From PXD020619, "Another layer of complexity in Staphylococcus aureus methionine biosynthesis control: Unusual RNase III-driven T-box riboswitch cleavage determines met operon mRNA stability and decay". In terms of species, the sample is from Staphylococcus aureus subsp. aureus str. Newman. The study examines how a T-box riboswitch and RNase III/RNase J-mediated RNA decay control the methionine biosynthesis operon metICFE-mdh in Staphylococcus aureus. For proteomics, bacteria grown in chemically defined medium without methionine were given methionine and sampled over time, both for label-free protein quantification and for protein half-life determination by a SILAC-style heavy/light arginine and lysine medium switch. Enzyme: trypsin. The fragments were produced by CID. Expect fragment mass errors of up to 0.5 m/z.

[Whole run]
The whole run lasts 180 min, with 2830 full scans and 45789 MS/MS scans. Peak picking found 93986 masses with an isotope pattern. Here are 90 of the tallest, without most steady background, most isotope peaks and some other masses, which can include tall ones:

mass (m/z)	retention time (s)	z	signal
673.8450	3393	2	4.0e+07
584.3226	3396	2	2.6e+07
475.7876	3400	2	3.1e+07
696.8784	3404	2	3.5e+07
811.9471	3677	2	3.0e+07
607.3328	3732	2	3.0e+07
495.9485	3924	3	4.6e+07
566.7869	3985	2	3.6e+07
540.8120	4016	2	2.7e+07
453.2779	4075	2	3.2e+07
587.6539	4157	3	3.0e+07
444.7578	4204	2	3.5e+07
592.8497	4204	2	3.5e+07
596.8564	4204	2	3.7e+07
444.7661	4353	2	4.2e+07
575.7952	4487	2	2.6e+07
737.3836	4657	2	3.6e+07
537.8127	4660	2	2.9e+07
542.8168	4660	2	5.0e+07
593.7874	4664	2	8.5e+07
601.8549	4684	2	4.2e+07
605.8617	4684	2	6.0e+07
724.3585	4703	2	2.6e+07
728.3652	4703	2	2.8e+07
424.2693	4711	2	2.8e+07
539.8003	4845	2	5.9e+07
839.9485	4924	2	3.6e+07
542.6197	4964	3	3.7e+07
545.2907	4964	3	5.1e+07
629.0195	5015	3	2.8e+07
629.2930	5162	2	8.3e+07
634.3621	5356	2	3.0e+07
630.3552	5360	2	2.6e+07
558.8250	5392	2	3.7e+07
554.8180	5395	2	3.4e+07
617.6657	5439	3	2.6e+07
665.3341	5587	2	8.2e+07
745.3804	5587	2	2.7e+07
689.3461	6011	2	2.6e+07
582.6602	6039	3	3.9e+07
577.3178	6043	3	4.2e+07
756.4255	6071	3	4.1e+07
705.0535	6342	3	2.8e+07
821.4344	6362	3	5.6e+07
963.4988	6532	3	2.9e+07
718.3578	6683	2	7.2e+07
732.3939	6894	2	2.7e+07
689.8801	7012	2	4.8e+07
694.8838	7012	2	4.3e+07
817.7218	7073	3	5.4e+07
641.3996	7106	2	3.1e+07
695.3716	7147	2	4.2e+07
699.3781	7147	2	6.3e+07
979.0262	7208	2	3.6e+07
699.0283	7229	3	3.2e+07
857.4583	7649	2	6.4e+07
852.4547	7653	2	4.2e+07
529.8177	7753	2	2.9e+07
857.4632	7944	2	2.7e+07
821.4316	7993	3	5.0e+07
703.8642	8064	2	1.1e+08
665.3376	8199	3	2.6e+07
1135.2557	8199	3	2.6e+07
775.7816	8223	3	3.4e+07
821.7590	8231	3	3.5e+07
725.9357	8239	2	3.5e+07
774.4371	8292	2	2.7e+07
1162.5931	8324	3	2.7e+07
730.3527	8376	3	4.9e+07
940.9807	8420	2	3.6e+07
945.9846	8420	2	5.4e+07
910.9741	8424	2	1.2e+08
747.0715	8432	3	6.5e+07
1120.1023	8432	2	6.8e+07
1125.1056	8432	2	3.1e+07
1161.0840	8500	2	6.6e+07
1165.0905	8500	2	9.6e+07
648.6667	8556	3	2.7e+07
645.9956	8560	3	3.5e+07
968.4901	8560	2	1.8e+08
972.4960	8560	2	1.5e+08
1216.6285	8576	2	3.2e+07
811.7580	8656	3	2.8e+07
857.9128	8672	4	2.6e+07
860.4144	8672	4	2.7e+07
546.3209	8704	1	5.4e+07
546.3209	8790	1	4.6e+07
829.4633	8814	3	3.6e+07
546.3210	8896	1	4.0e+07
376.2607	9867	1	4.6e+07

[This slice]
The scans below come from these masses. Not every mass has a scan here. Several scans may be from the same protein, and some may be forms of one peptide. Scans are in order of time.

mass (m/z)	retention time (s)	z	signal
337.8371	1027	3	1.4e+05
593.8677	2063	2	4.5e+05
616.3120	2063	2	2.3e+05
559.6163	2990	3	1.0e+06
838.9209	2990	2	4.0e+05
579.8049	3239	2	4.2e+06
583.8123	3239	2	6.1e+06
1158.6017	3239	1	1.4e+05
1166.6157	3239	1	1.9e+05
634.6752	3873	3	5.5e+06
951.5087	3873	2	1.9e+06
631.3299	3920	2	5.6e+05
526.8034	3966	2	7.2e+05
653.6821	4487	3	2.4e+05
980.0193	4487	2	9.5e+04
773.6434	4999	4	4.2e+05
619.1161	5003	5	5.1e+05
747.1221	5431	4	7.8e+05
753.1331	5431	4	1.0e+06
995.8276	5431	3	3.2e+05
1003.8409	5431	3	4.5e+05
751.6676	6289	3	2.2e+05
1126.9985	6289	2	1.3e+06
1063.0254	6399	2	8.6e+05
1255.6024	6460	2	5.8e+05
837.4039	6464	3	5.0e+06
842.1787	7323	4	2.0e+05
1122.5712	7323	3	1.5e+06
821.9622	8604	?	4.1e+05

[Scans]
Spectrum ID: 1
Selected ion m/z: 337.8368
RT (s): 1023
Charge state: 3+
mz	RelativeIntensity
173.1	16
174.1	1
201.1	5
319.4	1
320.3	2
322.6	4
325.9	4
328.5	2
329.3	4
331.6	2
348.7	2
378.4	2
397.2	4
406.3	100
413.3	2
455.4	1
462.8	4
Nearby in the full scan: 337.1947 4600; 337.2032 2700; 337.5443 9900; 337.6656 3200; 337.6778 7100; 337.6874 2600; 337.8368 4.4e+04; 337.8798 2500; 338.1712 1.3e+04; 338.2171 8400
Peak identities: {"a2": 173.1, "b2": 201.1, "y6++": 406.3, "y7++": 462.8}
Ranked matches:
#1 SIDR[Label:13C(6)15N(4)]DTER[Label:13C(6)15N(4)] | moderate, 70%
#2 anything else | very low, 30%

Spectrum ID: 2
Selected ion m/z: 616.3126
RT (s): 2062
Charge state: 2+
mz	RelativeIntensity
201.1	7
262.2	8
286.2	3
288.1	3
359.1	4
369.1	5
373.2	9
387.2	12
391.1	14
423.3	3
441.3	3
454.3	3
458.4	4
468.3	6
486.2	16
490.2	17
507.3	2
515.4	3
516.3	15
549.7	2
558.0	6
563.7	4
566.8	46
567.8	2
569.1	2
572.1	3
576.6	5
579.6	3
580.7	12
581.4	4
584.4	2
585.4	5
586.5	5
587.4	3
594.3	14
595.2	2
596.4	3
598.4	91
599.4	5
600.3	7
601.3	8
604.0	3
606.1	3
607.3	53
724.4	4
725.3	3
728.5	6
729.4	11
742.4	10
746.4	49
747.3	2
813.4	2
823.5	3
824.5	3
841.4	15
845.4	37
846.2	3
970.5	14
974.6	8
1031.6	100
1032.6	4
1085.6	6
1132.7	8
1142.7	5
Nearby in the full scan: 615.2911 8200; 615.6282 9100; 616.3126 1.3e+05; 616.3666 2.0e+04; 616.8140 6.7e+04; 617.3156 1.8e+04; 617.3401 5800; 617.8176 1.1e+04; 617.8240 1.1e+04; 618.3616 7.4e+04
Peak identities: {"b2": 201.1, "y2": 262.2, "a4": 359.1, "b4-H2O": 369.1, "y3-H2O": 373.2, "b4": 387.2, "y3": 391.1, "y7++": 423.3, "b5-H2O": 468.3, "b5": 486.2, "y4": 490.2, "y9++": 516.3, "y10++": 566.8, "y5-H2O": 600.3, "y5-NH3": 601.3, "prec-H2O++": 607.3, "b7-H2O": 724.4, "y6-NH3": 729.4, "b7": 742.4, "y6": 746.4, "y6 isotope": 747.3, "a8": 813.4, "b8-H2O": 823.5, "b8": 841.4, "y7": 845.4, "b9": 970.5, "y8": 974.6, "y9": 1031.6, "y9 isotope": 1032.6, "b10": 1085.6, "y10": 1132.7}
Ranked matches:
#1 VTGEVQQVEDK | very high, 99%

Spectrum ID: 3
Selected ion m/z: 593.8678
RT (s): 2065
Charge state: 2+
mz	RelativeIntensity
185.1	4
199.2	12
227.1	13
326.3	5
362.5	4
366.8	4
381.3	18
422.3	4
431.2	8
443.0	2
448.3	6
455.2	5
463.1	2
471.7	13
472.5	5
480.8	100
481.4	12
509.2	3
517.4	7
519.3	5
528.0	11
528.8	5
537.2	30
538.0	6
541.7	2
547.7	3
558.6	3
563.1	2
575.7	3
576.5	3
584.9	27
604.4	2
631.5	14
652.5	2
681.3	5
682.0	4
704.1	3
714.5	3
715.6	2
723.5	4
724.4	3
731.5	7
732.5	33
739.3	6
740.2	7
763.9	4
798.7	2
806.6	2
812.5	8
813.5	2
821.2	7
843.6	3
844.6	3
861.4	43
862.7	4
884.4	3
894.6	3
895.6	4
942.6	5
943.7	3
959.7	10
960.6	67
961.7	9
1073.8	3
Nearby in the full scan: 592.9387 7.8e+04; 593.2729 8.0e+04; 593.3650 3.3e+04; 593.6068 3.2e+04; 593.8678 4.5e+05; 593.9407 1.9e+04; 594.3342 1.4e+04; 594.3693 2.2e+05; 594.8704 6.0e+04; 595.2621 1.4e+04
Peak identities: {"y1": 185.1, "a2": 199.2, "b2": 227.1, "b3": 326.3, "y6++": 366.8, "y3": 381.3, "y8-H2O++": 471.7, "y8++": 480.8, "y4": 517.4, "y9++": 537.2, "prec-H2O++": 584.9, "y5": 631.5, "y6-H2O": 714.5, "y6": 732.5, "b7": 806.6, "y7": 861.4, "y8-H2O": 942.6, "y8-H2O isotope": 943.7, "y8": 960.6, "y8 isotope": 961.7}
Ranked matches:
#1 IIVETNK[Label:13C(6)15N(2)]PVR[Label:13C(6)15N(4)] | moderate, 80%
#2 LLVETNK[Label:13C(6)15N(2)]PVR[Label:13C(6)15N(4)] | very low, 15%

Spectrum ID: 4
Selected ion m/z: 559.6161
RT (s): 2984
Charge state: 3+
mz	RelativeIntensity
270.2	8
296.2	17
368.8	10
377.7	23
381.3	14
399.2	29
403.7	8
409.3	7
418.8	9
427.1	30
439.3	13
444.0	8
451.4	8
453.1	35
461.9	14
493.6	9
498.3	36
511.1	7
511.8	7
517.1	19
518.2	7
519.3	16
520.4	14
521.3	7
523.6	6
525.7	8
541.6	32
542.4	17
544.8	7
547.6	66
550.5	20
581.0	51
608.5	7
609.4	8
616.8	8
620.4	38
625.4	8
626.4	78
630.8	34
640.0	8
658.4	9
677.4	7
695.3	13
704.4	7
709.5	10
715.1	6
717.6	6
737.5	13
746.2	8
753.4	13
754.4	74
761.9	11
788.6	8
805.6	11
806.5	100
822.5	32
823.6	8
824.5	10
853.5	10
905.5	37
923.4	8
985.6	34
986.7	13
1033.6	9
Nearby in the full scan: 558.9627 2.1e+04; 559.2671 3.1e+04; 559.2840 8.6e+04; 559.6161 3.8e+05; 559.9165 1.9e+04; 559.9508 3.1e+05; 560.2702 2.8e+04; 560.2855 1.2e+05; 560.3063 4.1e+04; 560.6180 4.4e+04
Peak identities: {"y2": 270.2, "y6++": 377.7, "y3": 399.2, "b8-H2O++": 403.7, "y7++": 427.1, "y4": 498.3, "b5-H2O": 519.3, "y5-NH3": 609.4, "y11++": 620.4, "y5": 626.4, "b12++": 640.0, "b7-H2O": 677.4, "b7": 695.3, "b13++": 704.4, "y13++": 746.2, "y6": 754.4, "b14++": 761.9, "b8": 824.5, "y7": 853.5, "b9-H2O": 905.5, "b9": 923.4}
Ranked matches:
#1 EGDK[Label:13C(6)15N(2)]VTGEVQQVEDK[Label:13C(6)15N(2)] | very high, 99%

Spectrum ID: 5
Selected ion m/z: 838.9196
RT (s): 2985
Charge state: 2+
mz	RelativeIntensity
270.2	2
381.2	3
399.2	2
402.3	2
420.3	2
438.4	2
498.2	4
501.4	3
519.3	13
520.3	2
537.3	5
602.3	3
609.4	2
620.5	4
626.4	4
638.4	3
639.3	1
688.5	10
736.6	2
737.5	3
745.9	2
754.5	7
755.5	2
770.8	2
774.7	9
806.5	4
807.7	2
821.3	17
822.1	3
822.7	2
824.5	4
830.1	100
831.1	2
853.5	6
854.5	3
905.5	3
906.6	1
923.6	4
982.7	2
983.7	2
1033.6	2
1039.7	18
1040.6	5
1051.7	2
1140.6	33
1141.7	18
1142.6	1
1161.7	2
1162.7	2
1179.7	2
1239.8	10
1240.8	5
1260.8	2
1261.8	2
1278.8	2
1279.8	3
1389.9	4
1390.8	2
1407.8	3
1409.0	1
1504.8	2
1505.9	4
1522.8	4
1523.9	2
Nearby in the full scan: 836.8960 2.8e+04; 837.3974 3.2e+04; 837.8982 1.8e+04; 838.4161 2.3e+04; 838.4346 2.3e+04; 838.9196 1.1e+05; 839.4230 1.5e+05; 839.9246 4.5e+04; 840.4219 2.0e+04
The same neutral mass as scan 4, in a different charge state and at about the same time. The peaks in common include that scan's b9, y2, y3, y4, y5, y6, y7 and y13++.
Peak identities: {"y2": 270.2, "y3-H2O": 381.2, "y3": 399.2, "b4-H2O": 420.3, "b4": 438.4, "y4": 498.2, "b5-H2O": 519.3, "b5": 537.3, "y5": 626.4, "b6": 638.4, "b6 isotope": 639.3, "y12++": 688.5, "y6-NH3": 737.5, "y13++": 745.9, "y6": 754.5, "y6 isotope": 755.5, "y14++": 774.7, "b8-H2O": 806.5, "b8-H2O isotope": 807.7, "b8": 824.5, "prec-H2O++": 830.1, "y7": 853.5, "y7 isotope": 854.5, "b9-H2O": 905.5, "b9": 923.6, "b10-H2O": 1033.6, "y9": 1039.7, "y9 isotope": 1040.6, "y10": 1140.6, "y10 isotope": 1141.7, "b11-H2O": 1161.7, "b11": 1179.7, "y11": 1239.8, "y11 isotope": 1240.8, "b12-H2O": 1260.8, "b12": 1278.8, "b13-H2O": 1389.9, "b13": 1407.8, "b13 isotope": 1409.0, "b14-H2O": 1504.8, "b14-NH3": 1505.9, "b14": 1522.8, "b14 isotope": 1523.9}
Ranked matches:
#1 EGDK[Label:13C(6)15N(2)]VTGEVQQVEDK[Label:13C(6)15N(2)] | very high, 99%

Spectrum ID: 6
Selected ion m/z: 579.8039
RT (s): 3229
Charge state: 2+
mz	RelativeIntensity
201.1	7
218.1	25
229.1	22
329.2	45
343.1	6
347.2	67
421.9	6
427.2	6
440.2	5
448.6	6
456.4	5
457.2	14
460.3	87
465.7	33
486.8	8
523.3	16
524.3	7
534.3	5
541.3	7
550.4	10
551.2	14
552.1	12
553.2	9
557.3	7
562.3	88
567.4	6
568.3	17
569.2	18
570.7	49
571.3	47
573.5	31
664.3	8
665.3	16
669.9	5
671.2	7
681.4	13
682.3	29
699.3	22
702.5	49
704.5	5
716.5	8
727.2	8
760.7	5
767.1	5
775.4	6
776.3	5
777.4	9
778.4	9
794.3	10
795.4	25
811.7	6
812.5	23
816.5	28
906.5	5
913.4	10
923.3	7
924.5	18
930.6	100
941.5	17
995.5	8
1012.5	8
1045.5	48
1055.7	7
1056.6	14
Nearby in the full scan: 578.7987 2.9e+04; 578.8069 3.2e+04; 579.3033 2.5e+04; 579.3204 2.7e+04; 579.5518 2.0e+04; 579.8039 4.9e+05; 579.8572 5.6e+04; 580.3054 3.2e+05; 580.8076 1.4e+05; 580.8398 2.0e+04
Peak identities: {"y2": 218.1, "b2": 229.1, "y3-H2O": 329.2, "b3": 343.1, "y3": 347.2, "b4-NH3": 440.2, "b4": 457.2, "y4": 460.3, "y8++": 465.7, "y9++": 523.3, "b5-H2O": 568.3, "b5-NH3": 569.2, "prec-H2O++": 570.7, "y5": 573.5, "b6-H2O": 681.4, "b6-NH3": 682.3, "b6": 699.3, "y6": 702.5, "b7-NH3": 795.4, "b7": 812.5, "y7": 816.5, "y8-NH3 or a8": 913.4, "b8-NH3": 924.5, "y8": 930.6, "b8": 941.5, "b9-NH3": 995.5, "b9": 1012.5, "y9": 1045.5}
Ranked matches:
#1 LDNNEIIEAK | very high, 99%

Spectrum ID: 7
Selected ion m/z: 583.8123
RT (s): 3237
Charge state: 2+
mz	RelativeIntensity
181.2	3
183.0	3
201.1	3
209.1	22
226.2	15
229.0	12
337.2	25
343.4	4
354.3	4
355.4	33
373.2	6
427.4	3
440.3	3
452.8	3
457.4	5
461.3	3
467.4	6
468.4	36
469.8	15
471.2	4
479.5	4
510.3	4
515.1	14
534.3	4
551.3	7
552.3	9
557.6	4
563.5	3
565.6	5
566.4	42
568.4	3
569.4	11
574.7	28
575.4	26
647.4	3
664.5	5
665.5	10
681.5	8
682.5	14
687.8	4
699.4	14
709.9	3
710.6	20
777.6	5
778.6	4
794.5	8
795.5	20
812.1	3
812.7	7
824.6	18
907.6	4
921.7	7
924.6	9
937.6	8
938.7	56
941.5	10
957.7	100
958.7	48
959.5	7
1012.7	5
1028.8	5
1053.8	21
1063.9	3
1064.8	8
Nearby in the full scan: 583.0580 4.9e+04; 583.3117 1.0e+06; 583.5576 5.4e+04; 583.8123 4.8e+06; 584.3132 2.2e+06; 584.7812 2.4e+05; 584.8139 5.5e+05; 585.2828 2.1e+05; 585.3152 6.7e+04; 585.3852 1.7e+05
Against scan 6, this peptide measures about 8.02 Da heavier. Recurring here: that scan's b2, b3, b4, b6, b8 and b9. Shifted by that mass: scan 6's y2 to 226.2, y3 to 355.4, y4 to 468.4, y6 to 710.6, y7 to 824.6.
Peak identities: {"a2": 201.1, "y2-NH3": 209.1, "y2": 226.2, "b2": 229.0, "y3-H2O": 337.2, "b3": 343.4, "y3": 355.4, "b4-NH3": 440.3, "b4": 457.4, "y4": 468.4, "y8++": 469.8, "y5-H2O": 563.5, "b5-H2O": 568.4, "b5-NH3": 569.4, "prec-H2O++": 574.7, "b6-H2O": 681.5, "b6-NH3": 682.5, "b6": 699.4, "y6": 710.6, "b7-H2O": 794.5, "b7-NH3": 795.5, "y7": 824.6, "b8-NH3": 924.6, "y8": 938.7, "b8": 941.5, "b9": 1012.7, "y9": 1053.8}
Ranked matches:
#1 LDNNEIIEAK[Label:13C(6)15N(2)] | very high, 99%

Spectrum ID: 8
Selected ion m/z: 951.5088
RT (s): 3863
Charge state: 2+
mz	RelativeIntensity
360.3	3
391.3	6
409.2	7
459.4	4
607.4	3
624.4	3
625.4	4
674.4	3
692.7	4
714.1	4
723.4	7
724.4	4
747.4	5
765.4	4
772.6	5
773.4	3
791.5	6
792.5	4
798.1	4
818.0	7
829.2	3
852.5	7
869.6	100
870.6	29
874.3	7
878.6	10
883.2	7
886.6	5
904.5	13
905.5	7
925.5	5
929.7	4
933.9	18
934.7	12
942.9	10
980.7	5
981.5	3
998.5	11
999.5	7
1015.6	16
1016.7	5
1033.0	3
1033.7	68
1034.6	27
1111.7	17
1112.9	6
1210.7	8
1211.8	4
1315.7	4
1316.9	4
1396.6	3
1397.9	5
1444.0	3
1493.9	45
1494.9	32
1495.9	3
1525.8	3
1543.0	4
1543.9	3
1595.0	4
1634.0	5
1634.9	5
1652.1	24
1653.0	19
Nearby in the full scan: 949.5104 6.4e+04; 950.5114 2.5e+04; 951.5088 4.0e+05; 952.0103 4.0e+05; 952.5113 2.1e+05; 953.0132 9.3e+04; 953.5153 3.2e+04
Peak identities: {"y3": 360.3, "b4-H2O": 391.3, "b4": 409.2, "y4": 459.4, "b7-H2O": 674.4, "y7": 772.6, "b8": 791.5, "b8 isotope": 792.5, "y15++": 798.1, "y8-NH3": 852.5, "y8": 869.6, "y8 isotope": 870.6, "b17++": 878.6, "y17++": 883.2, "b9-H2O": 886.6, "b9": 904.5, "b9 isotope": 905.5, "prec-H2O++": 942.9, "y9-H2O": 980.7, "y9": 998.5, "y9 isotope": 999.5, "b10-H2O": 1015.6, "b10-H2O isotope": 1016.7, "b10": 1033.7, "b10 isotope": 1034.6, "y10": 1111.7, "y10 isotope": 1112.9, "y11": 1210.7, "y11 isotope": 1211.8, "b13": 1315.7, "b13 isotope": 1316.9, "y14": 1493.9, "y14 isotope": 1494.9, "b15-NH3": 1525.8, "b15": 1543.0, "b15 isotope": 1543.9, "y15": 1595.0, "y16-H2O": 1634.0, "y16": 1652.1, "y16 isotope": 1653.0}
Ranked matches:
#1 HIGTPGEVLEPGQQVNVK | very high, 99%

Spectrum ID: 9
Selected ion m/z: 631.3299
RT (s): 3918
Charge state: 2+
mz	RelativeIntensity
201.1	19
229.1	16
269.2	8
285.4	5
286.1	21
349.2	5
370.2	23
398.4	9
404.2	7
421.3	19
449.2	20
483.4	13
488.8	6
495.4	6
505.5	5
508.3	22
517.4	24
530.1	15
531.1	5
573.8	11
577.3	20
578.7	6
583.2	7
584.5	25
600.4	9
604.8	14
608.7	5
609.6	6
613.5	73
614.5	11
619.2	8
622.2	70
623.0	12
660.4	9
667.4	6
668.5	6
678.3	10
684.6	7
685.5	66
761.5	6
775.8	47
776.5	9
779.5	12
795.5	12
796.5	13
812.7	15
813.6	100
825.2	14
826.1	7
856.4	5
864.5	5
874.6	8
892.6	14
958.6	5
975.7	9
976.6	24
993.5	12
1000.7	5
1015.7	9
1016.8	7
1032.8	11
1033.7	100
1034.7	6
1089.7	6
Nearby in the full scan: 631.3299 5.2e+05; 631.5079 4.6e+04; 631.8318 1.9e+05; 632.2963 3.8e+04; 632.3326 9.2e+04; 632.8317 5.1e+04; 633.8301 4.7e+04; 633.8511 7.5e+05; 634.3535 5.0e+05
Peak identities: {"a2": 201.1, "b2": 229.1, "y2": 269.2, "b3": 286.1, "y3": 370.2, "a4": 421.3, "b4": 449.2, "y4": 483.4, "y8++": 488.8, "y9++": 517.4, "y10++": 573.8, "b5": 577.3, "y5": 584.5, "prec-H2O++": 622.2, "b6-H2O": 660.4, "y6-H2O": 667.4, "b6": 678.3, "y6": 685.5, "b7-H2O": 761.5, "b7": 779.5, "y7-H2O": 795.5, "y7-NH3": 796.5, "y7": 813.6, "a8": 864.5, "b8-H2O": 874.6, "b8": 892.6, "y8-H2O": 958.6, "y8": 976.6, "b9": 993.5, "y9-H2O": 1015.7, "y9-H2O isotope": 1016.8, "y9": 1033.7, "y9 isotope": 1034.7, "b10-H2O": 1089.7}
Ranked matches:
#1 DLGYQTTLTNK[Label:13C(6)15N(2)] | very high, 99%

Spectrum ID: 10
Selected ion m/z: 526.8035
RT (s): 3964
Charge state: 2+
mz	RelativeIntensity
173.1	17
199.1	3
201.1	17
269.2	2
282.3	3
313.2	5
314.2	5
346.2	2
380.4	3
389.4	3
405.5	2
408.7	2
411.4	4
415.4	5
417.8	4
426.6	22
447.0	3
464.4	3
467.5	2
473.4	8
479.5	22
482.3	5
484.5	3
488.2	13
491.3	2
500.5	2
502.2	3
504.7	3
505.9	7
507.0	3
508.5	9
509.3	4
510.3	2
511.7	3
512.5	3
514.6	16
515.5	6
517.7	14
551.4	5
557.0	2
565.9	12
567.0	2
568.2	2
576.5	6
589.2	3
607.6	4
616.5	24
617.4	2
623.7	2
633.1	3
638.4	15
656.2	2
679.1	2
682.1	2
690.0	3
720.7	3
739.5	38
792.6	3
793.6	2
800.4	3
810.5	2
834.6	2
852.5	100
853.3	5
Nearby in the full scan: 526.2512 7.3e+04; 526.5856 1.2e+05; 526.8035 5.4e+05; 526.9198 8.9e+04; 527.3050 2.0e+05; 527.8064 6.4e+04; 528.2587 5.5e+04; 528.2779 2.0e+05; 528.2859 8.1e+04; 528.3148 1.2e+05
Peak identities: {"a2": 173.1, "b2": 201.1, "y3-H2O": 389.4, "b4": 415.4, "y4": 464.4, "prec-H2O++": 517.7, "y5": 551.4, "y6": 638.4, "y7": 739.5, "y8": 852.5}
Ranked matches:
#1 TVITSSGFIK | very high, 99%

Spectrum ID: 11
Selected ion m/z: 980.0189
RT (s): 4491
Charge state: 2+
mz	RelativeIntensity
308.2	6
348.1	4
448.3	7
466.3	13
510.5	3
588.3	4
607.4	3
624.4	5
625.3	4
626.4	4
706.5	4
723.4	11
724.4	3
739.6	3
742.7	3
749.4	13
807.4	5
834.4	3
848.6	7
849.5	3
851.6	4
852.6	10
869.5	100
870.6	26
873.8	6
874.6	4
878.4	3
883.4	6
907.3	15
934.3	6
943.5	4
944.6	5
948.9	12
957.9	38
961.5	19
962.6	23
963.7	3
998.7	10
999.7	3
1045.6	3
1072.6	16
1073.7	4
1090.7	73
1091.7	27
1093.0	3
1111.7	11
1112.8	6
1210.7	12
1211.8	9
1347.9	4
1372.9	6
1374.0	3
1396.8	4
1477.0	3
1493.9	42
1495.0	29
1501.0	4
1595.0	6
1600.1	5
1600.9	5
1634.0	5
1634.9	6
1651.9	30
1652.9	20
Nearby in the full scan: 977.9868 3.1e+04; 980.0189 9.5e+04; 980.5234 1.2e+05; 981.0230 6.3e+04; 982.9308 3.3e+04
Relative to scan 8, this peptide measures about 57.02 Da heavier. Shared peaks include scan 8's y8, y9, y10, y11, y14, y15 and y16. Moved by the same mass: scan 8's b4 to 466.3, b8 to 848.6, b9 to 961.5, b10 to 1090.7, b13 to 1372.9.
Peak identities: {"b2": 308.2, "b4-H2O": 448.3, "b4": 466.3, "b7": 749.4, "b8": 848.6, "b8 isotope": 849.5, "y8-H2O": 851.6, "y8-NH3": 852.6, "y8": 869.5, "y8 isotope": 870.6, "b17++": 907.3, "b9-H2O": 943.5, "b9": 961.5, "y9": 998.7, "y9 isotope": 999.7, "b10-H2O": 1072.6, "b10-H2O isotope": 1073.7, "b10": 1090.7, "b10 isotope": 1091.7, "y10": 1111.7, "y10 isotope": 1112.8, "y11": 1210.7, "y11 isotope": 1211.8, "b13": 1372.9, "b13 isotope": 1374.0, "y13": 1396.8, "y14": 1493.9, "y14 isotope": 1495.0, "b14": 1501.0, "y15": 1595.0, "y16-H2O": 1634.0, "y16-NH3": 1634.9, "y16": 1651.9, "y16 isotope": 1652.9}
Ranked matches:
#1 [Carbamidomethyl]-HIGTPGEVLEPGQQVNVK | high, 85%
#2 anything else | very low, 15%

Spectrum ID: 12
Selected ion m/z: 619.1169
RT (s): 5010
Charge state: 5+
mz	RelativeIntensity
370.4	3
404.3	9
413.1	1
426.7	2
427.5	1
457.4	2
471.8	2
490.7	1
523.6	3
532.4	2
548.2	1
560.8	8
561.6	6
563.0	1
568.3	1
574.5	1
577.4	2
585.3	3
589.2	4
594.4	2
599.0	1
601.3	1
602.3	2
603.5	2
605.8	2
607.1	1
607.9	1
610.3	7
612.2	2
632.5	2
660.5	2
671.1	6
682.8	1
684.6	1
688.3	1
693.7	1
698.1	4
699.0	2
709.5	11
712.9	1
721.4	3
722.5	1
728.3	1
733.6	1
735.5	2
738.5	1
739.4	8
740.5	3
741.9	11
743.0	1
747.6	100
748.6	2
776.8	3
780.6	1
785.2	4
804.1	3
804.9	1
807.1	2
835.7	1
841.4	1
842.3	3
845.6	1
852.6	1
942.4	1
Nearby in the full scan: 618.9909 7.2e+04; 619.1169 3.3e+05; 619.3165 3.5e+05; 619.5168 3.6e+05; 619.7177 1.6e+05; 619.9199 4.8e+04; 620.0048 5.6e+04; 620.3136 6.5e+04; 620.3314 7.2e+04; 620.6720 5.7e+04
Peak identities: {"b7++": 370.4, "y18+++": 709.5, "b7-H2O": 721.4, "b7-H2O isotope": 722.5, "y12++": 735.5, "b7": 739.4, "b7 isotope": 740.5, "y19+++": 747.6}
Ranked matches:
#1 HIESTNGINDDDVIVTHDAVR[Label:13C(6)15N(4)]PFLTHR[Label:13C(6)15N(4)] | very high, 99%

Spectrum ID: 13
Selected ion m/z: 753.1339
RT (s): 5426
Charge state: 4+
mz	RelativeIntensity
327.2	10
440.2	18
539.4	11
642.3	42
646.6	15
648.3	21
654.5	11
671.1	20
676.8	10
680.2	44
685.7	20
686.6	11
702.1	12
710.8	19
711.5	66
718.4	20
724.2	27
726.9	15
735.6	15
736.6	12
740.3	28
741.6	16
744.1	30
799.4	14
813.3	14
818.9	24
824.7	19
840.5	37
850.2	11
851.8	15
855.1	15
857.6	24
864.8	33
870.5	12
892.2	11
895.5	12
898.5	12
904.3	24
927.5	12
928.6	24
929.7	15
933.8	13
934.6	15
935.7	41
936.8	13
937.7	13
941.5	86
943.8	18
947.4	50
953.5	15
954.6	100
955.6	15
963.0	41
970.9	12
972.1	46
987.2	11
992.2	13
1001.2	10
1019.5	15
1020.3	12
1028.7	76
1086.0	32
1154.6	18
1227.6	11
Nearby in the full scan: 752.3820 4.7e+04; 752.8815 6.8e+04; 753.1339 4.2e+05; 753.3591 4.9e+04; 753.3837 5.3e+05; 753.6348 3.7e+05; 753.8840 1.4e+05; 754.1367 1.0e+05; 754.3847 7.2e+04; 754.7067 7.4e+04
Peak identities: {"y3": 327.2, "y4": 440.2, "y5": 539.4, "y6": 654.5, "y7": 711.5, "y8": 840.5, "b15++": 864.8, "b8-NH3 or y24-H2O+++": 898.5, "b16++": 928.6, "y25+++": 947.4, "y9": 954.6, "y9 isotope": 955.6, "b17-H2O++": 963.0, "b17++": 972.1, "b18++": 1028.7, "b19++": 1086.0, "y11": 1154.6}
Ranked matches:
#1 AVEQEENDAK[Label:13C(6)15N(2)]K[Label:13C(6)15N(2)]DQLLQSLNEGDVIDGK[Label:13C(6)15N(2)] | very high, 99%

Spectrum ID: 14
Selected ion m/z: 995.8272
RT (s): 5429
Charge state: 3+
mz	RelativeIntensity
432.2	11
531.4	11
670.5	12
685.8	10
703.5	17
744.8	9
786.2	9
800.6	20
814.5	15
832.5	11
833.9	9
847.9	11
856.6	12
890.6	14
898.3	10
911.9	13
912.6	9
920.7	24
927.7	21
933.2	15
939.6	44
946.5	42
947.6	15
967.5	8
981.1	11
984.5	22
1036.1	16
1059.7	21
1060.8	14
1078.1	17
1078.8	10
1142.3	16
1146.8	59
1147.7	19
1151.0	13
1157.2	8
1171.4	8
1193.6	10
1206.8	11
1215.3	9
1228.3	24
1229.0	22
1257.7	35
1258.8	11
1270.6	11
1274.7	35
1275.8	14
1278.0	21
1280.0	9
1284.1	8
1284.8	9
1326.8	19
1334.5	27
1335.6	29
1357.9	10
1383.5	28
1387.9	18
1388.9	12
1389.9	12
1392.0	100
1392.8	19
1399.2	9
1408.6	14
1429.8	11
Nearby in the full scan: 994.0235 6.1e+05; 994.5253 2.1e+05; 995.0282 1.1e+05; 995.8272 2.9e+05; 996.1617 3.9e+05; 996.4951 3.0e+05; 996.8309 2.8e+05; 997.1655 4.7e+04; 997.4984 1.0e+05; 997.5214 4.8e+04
Peak identities: {"y4": 432.2, "y5": 531.4, "y7": 703.5, "b7": 800.6, "y8-H2O": 814.5, "y8": 832.5, "b15++": 856.6, "b16++": 920.7, "y25+++": 939.6, "y9": 946.5, "y9 isotope": 947.6, "y19++": 1036.1, "y10": 1059.7, "y10 isotope": 1060.8, "y11": 1146.8, "y11 isotope": 1147.7, "y21++": 1151.0, "y22++": 1215.3, "b22++": 1228.3, "y12-NH3": 1257.7, "y12-NH3 isotope": 1258.8, "y12": 1274.7, "y12 isotope": 1275.8, "b23++": 1278.0, "y23++": 1280.0, "b24++": 1334.5, "b12": 1357.9, "y13": 1387.9, "y13 isotope": 1388.9, "b25++": 1392.0, "y25++": 1408.6}
Ranked matches:
#1 AVEQEENDAKKDQLLQSLNEGDVIDGK | very high, 99%

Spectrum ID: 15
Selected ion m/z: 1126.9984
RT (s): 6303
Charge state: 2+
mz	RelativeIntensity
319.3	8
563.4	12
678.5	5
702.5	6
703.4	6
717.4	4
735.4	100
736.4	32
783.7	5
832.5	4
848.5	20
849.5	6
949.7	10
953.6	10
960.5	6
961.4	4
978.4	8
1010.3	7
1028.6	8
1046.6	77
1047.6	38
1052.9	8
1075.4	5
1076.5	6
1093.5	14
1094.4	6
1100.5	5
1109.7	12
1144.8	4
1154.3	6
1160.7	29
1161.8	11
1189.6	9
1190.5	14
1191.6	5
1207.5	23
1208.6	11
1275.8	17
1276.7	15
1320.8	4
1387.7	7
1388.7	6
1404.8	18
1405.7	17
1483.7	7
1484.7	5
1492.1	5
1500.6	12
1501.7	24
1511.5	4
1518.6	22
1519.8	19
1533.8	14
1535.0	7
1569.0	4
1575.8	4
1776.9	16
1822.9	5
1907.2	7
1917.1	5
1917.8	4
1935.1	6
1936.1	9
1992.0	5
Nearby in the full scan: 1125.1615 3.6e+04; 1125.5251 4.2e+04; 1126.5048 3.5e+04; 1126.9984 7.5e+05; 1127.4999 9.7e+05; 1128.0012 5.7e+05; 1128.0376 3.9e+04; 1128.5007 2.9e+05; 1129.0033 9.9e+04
Peak identities: {"y3": 319.3, "y5": 563.4, "y6": 678.5, "b6-H2O": 702.5, "y7-H2O": 717.4, "y7": 735.4, "y7 isotope": 736.4, "b7-NH3": 832.5, "y8": 848.5, "b7": 849.5, "y9": 949.7, "y17++": 953.6, "b8-H2O": 960.5, "b8": 978.4, "y18++": 1010.3, "y10-H2O": 1028.6, "y10": 1046.6, "y10 isotope": 1047.6, "b9-H2O": 1075.4, "b9-NH3": 1076.5, "b9": 1093.5, "b9 isotope": 1094.4, "y11": 1160.7, "y11 isotope": 1161.8, "b10-H2O": 1189.6, "b10-NH3": 1190.5, "b10-NH3 isotope": 1191.6, "b10": 1207.5, "b10 isotope": 1208.6, "y12": 1275.8, "y12 isotope": 1276.7, "y13": 1404.8, "b13-H2O": 1500.6, "b13-NH3": 1501.7, "b13": 1518.6, "b13 isotope": 1519.8, "y14": 1533.8, "y14 isotope": 1535.0, "b14": 1575.8, "y16": 1776.9, "b17-H2O": 1917.1, "b17": 1935.1, "b18": 1992.0}
Ranked matches:
#1 AYLENEEEDNPTIGDMIGDK | very high, 99%

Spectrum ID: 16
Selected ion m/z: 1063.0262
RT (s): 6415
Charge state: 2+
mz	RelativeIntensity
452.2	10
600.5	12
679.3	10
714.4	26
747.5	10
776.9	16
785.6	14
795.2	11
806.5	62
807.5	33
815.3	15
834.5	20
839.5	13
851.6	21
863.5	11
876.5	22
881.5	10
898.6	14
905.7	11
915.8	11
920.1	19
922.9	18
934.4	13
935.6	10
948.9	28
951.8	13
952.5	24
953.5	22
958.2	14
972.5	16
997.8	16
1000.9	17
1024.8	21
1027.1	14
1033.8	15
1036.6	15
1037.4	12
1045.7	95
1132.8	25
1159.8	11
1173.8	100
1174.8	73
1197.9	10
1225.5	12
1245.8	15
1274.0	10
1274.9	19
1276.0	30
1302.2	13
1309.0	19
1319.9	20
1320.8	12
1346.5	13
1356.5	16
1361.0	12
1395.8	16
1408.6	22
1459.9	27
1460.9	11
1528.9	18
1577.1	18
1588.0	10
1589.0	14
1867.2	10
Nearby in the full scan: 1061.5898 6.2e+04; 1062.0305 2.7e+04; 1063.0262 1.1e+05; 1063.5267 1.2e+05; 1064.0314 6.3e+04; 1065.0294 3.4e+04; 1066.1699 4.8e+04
Peak identities: {"y5": 600.5, "y6": 714.4, "b7-NH3": 834.5, "b7": 851.6, "b8-H2O": 934.4, "y8": 948.9, "b8": 952.5, "y10": 1173.8, "y10 isotope": 1174.8, "y11": 1274.9, "y13": 1459.9, "y13 isotope": 1460.9, "y14": 1588.0}
Ranked matches:
#1 NEMYQGQTPQSFNINLLK | high, 90%

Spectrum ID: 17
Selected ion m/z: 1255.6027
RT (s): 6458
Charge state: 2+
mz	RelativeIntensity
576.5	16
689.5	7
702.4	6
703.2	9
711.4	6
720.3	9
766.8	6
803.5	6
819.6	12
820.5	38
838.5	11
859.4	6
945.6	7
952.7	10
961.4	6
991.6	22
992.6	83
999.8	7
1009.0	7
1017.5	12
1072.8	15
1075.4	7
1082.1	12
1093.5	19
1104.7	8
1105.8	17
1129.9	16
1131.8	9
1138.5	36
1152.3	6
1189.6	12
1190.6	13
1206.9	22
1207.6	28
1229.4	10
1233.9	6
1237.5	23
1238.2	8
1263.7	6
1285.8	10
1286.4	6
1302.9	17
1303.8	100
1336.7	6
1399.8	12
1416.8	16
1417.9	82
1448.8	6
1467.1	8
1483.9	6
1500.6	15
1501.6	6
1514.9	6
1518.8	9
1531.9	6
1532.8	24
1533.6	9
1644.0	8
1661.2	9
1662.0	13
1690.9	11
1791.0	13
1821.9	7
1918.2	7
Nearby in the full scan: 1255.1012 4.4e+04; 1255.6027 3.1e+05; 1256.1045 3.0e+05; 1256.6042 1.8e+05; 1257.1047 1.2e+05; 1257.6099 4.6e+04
Against scan 15, this peptide measures about 257.21 Da heavier. The peaks in common include scan 15's b9, b10 and b13. Moved by the same mass: scan 15's y3 to 576.5 (y5 here), y5 to 820.5 (y7 here), y7 to 992.6 (y9 here), y8 to 1105.8 (y10 here), y9 to 1206.9 (y11 here).
Peak identities: {"y5": 576.5, "y6": 689.5, "b6-H2O": 702.4, "b6": 720.3, "y7-NH3": 803.5, "y7": 820.5, "b8-NH3": 961.4, "y9": 992.6, "y18++": 1017.5, "b9-H2O": 1075.4, "y19++": 1082.1, "b9": 1093.5, "y10": 1105.8, "y20-H2O++": 1129.9, "y20++": 1138.5, "b10-H2O or y11-NH3": 1189.6, "b10-NH3": 1190.6, "y11": 1206.9, "b10": 1207.6, "y12-H2O": 1285.8, "b11-H2O": 1286.4, "y12": 1303.8, "y13-H2O": 1399.8, "y13": 1417.9, "b13-H2O": 1500.6, "y14-H2O": 1514.9, "b13": 1518.8, "y14": 1532.8, "y15-H2O": 1644.0, "y15": 1662.0, "b15": 1690.9, "y16": 1791.0, "b16": 1821.9}
Ranked matches:
#1 AYLENEEEDNPTIGDMIGDK[Label:13C(6)15N(2)]LK[Label:13C(6)15N(2)] | very high, 99%

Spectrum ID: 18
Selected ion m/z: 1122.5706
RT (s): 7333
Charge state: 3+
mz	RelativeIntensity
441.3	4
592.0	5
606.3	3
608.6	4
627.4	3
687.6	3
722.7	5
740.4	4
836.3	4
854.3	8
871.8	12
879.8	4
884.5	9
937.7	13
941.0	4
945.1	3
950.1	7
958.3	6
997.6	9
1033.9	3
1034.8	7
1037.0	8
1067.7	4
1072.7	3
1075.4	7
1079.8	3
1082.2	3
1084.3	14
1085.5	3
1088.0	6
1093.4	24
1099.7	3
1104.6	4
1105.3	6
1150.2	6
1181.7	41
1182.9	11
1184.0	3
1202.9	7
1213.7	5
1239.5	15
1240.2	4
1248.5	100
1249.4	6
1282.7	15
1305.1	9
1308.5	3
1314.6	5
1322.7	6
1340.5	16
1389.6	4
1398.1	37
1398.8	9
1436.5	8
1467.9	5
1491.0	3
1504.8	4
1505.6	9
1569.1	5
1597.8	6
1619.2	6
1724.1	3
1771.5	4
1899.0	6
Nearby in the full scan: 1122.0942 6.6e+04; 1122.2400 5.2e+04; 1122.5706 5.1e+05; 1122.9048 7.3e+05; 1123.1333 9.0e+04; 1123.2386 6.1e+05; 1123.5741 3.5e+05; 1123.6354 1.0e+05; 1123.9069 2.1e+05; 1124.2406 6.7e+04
Peak identities: {"b4-H2O": 441.3, "y6": 722.7, "b7-H2O": 740.4, "b16-H2O++": 941.0, "b16++": 950.1, "y26-H2O+++": 997.6, "b19-H2O++ or y28+++": 1084.3, "b19++": 1093.4, "y19++": 1150.2, "y10": 1181.7, "y10 isotope": 1182.9, "y21-H2O++ or y21-NH3++": 1239.5, "y21++": 1248.5, "y11": 1282.7, "y22++": 1305.1, "b23++": 1322.7, "y23++": 1340.5, "y24++": 1398.1, "b25++": 1436.5, "y13": 1467.9, "y26++": 1504.8, "y27++": 1569.1, "b16": 1899.0}
Ranked matches:
#1 DNQTIDAIPVR[Label:13C(6)15N(4)]NEMYQGQTPQSFNINLLK[Label:13C(6)15N(2)] | very high, 99%

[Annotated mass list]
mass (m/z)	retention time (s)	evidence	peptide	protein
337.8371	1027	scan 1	SIDR[Label:13C(6)15N(4)]DTER[Label:13C(6)15N(4)] (uncertain)	rpsA, if the peptide is right
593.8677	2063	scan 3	IIVETNK[Label:13C(6)15N(2)]PVR[Label:13C(6)15N(4)] (I or L uncertain)	tarI1
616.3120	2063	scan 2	VTGEVQQVEDK	rpsA
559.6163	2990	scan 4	EGDK[Label:13C(6)15N(2)]VTGEVQQVEDK[Label:13C(6)15N(2)]	rpsA
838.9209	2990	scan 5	EGDK[Label:13C(6)15N(2)]VTGEVQQVEDK[Label:13C(6)15N(2)]	rpsA
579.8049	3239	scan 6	LDNNEIIEAK	rpsA
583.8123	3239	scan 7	LDNNEIIEAK[Label:13C(6)15N(2)]	rpsA
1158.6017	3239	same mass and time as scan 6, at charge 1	LDNNEIIEAK	rpsA
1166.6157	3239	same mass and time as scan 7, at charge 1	LDNNEIIEAK[Label:13C(6)15N(2)]	rpsA
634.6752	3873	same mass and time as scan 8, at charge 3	HIGTPGEVLEPGQQVNVK	rpsA
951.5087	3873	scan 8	HIGTPGEVLEPGQQVNVK	rpsA
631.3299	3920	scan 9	DLGYQTTLTNK[Label:13C(6)15N(2)]	Uncharacterized protein (A0A0H3K8J2)
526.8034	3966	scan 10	TVITSSGFIK	Uncharacterized protein (A0A0H3K8J2)
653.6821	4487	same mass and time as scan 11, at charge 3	[Carbamidomethyl]-HIGTPGEVLEPGQQVNVK	rpsA
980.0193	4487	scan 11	[Carbamidomethyl]-HIGTPGEVLEPGQQVNVK	rpsA
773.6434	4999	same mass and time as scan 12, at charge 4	HIESTNGINDDDVIVTHDAVR[Label:13C(6)15N(4)]PFLTHR[Label:13C(6)15N(4)]	tarI1
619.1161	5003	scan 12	HIESTNGINDDDVIVTHDAVR[Label:13C(6)15N(4)]PFLTHR[Label:13C(6)15N(4)]	tarI1
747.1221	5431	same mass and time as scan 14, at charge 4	AVEQEENDAKKDQLLQSLNEGDVIDGK	a variant or close relative of rpsA
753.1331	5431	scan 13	AVEQEENDAK[Label:13C(6)15N(2)]K[Label:13C(6)15N(2)]DQLLQSLNEGDVIDGK[Label:13C(6)15N(2)]	a variant or close relative of rpsA
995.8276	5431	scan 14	AVEQEENDAKKDQLLQSLNEGDVIDGK	a variant or close relative of rpsA
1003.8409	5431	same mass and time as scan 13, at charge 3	AVEQEENDAK[Label:13C(6)15N(2)]K[Label:13C(6)15N(2)]DQLLQSLNEGDVIDGK[Label:13C(6)15N(2)]	a variant or close relative of rpsA
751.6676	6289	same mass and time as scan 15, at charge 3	AYLENEEEDNPTIGDMIGDK	rpsA
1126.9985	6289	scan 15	AYLENEEEDNPTIGDMIGDK	rpsA
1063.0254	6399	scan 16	NEMYQGQTPQSFNINLLK	tarI1
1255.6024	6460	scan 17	AYLENEEEDNPTIGDMIGDK[Label:13C(6)15N(2)]LK[Label:13C(6)15N(2)]	rpsA
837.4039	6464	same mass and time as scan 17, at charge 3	AYLENEEEDNPTIGDMIGDK[Label:13C(6)15N(2)]LK[Label:13C(6)15N(2)]	rpsA
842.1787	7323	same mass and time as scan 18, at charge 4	DNQTIDAIPVR[Label:13C(6)15N(4)]NEMYQGQTPQSFNINLLK[Label:13C(6)15N(2)]	tarI1
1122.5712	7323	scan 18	DNQTIDAIPVR[Label:13C(6)15N(4)]NEMYQGQTPQSFNINLLK[Label:13C(6)15N(2)]	tarI1
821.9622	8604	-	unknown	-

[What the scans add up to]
- Scans 2, 4, 5, 6, 7, 8, 11, 13, 14, 15 and 17: 7 peptides of Small ribosomal subunit protein bS1 (rpsA, Q99U14) or of its close relatives. Scan 1 may belong here too.
- Scans 3, 12, 16 and 18: 4 peptides of Ribitol-5-phosphate cytidylyltransferase 1 (tarI1, Q99WW8). These scans cover residues 94-120, 150-178 and 198-207 of its 238 residues.
- Scans 9 and 10: 2 peptides of Uncharacterized protein (NWMN_1278, A0A0H3K8J2). These scans cover residues 34-44 and 168-177 of its 343 residues.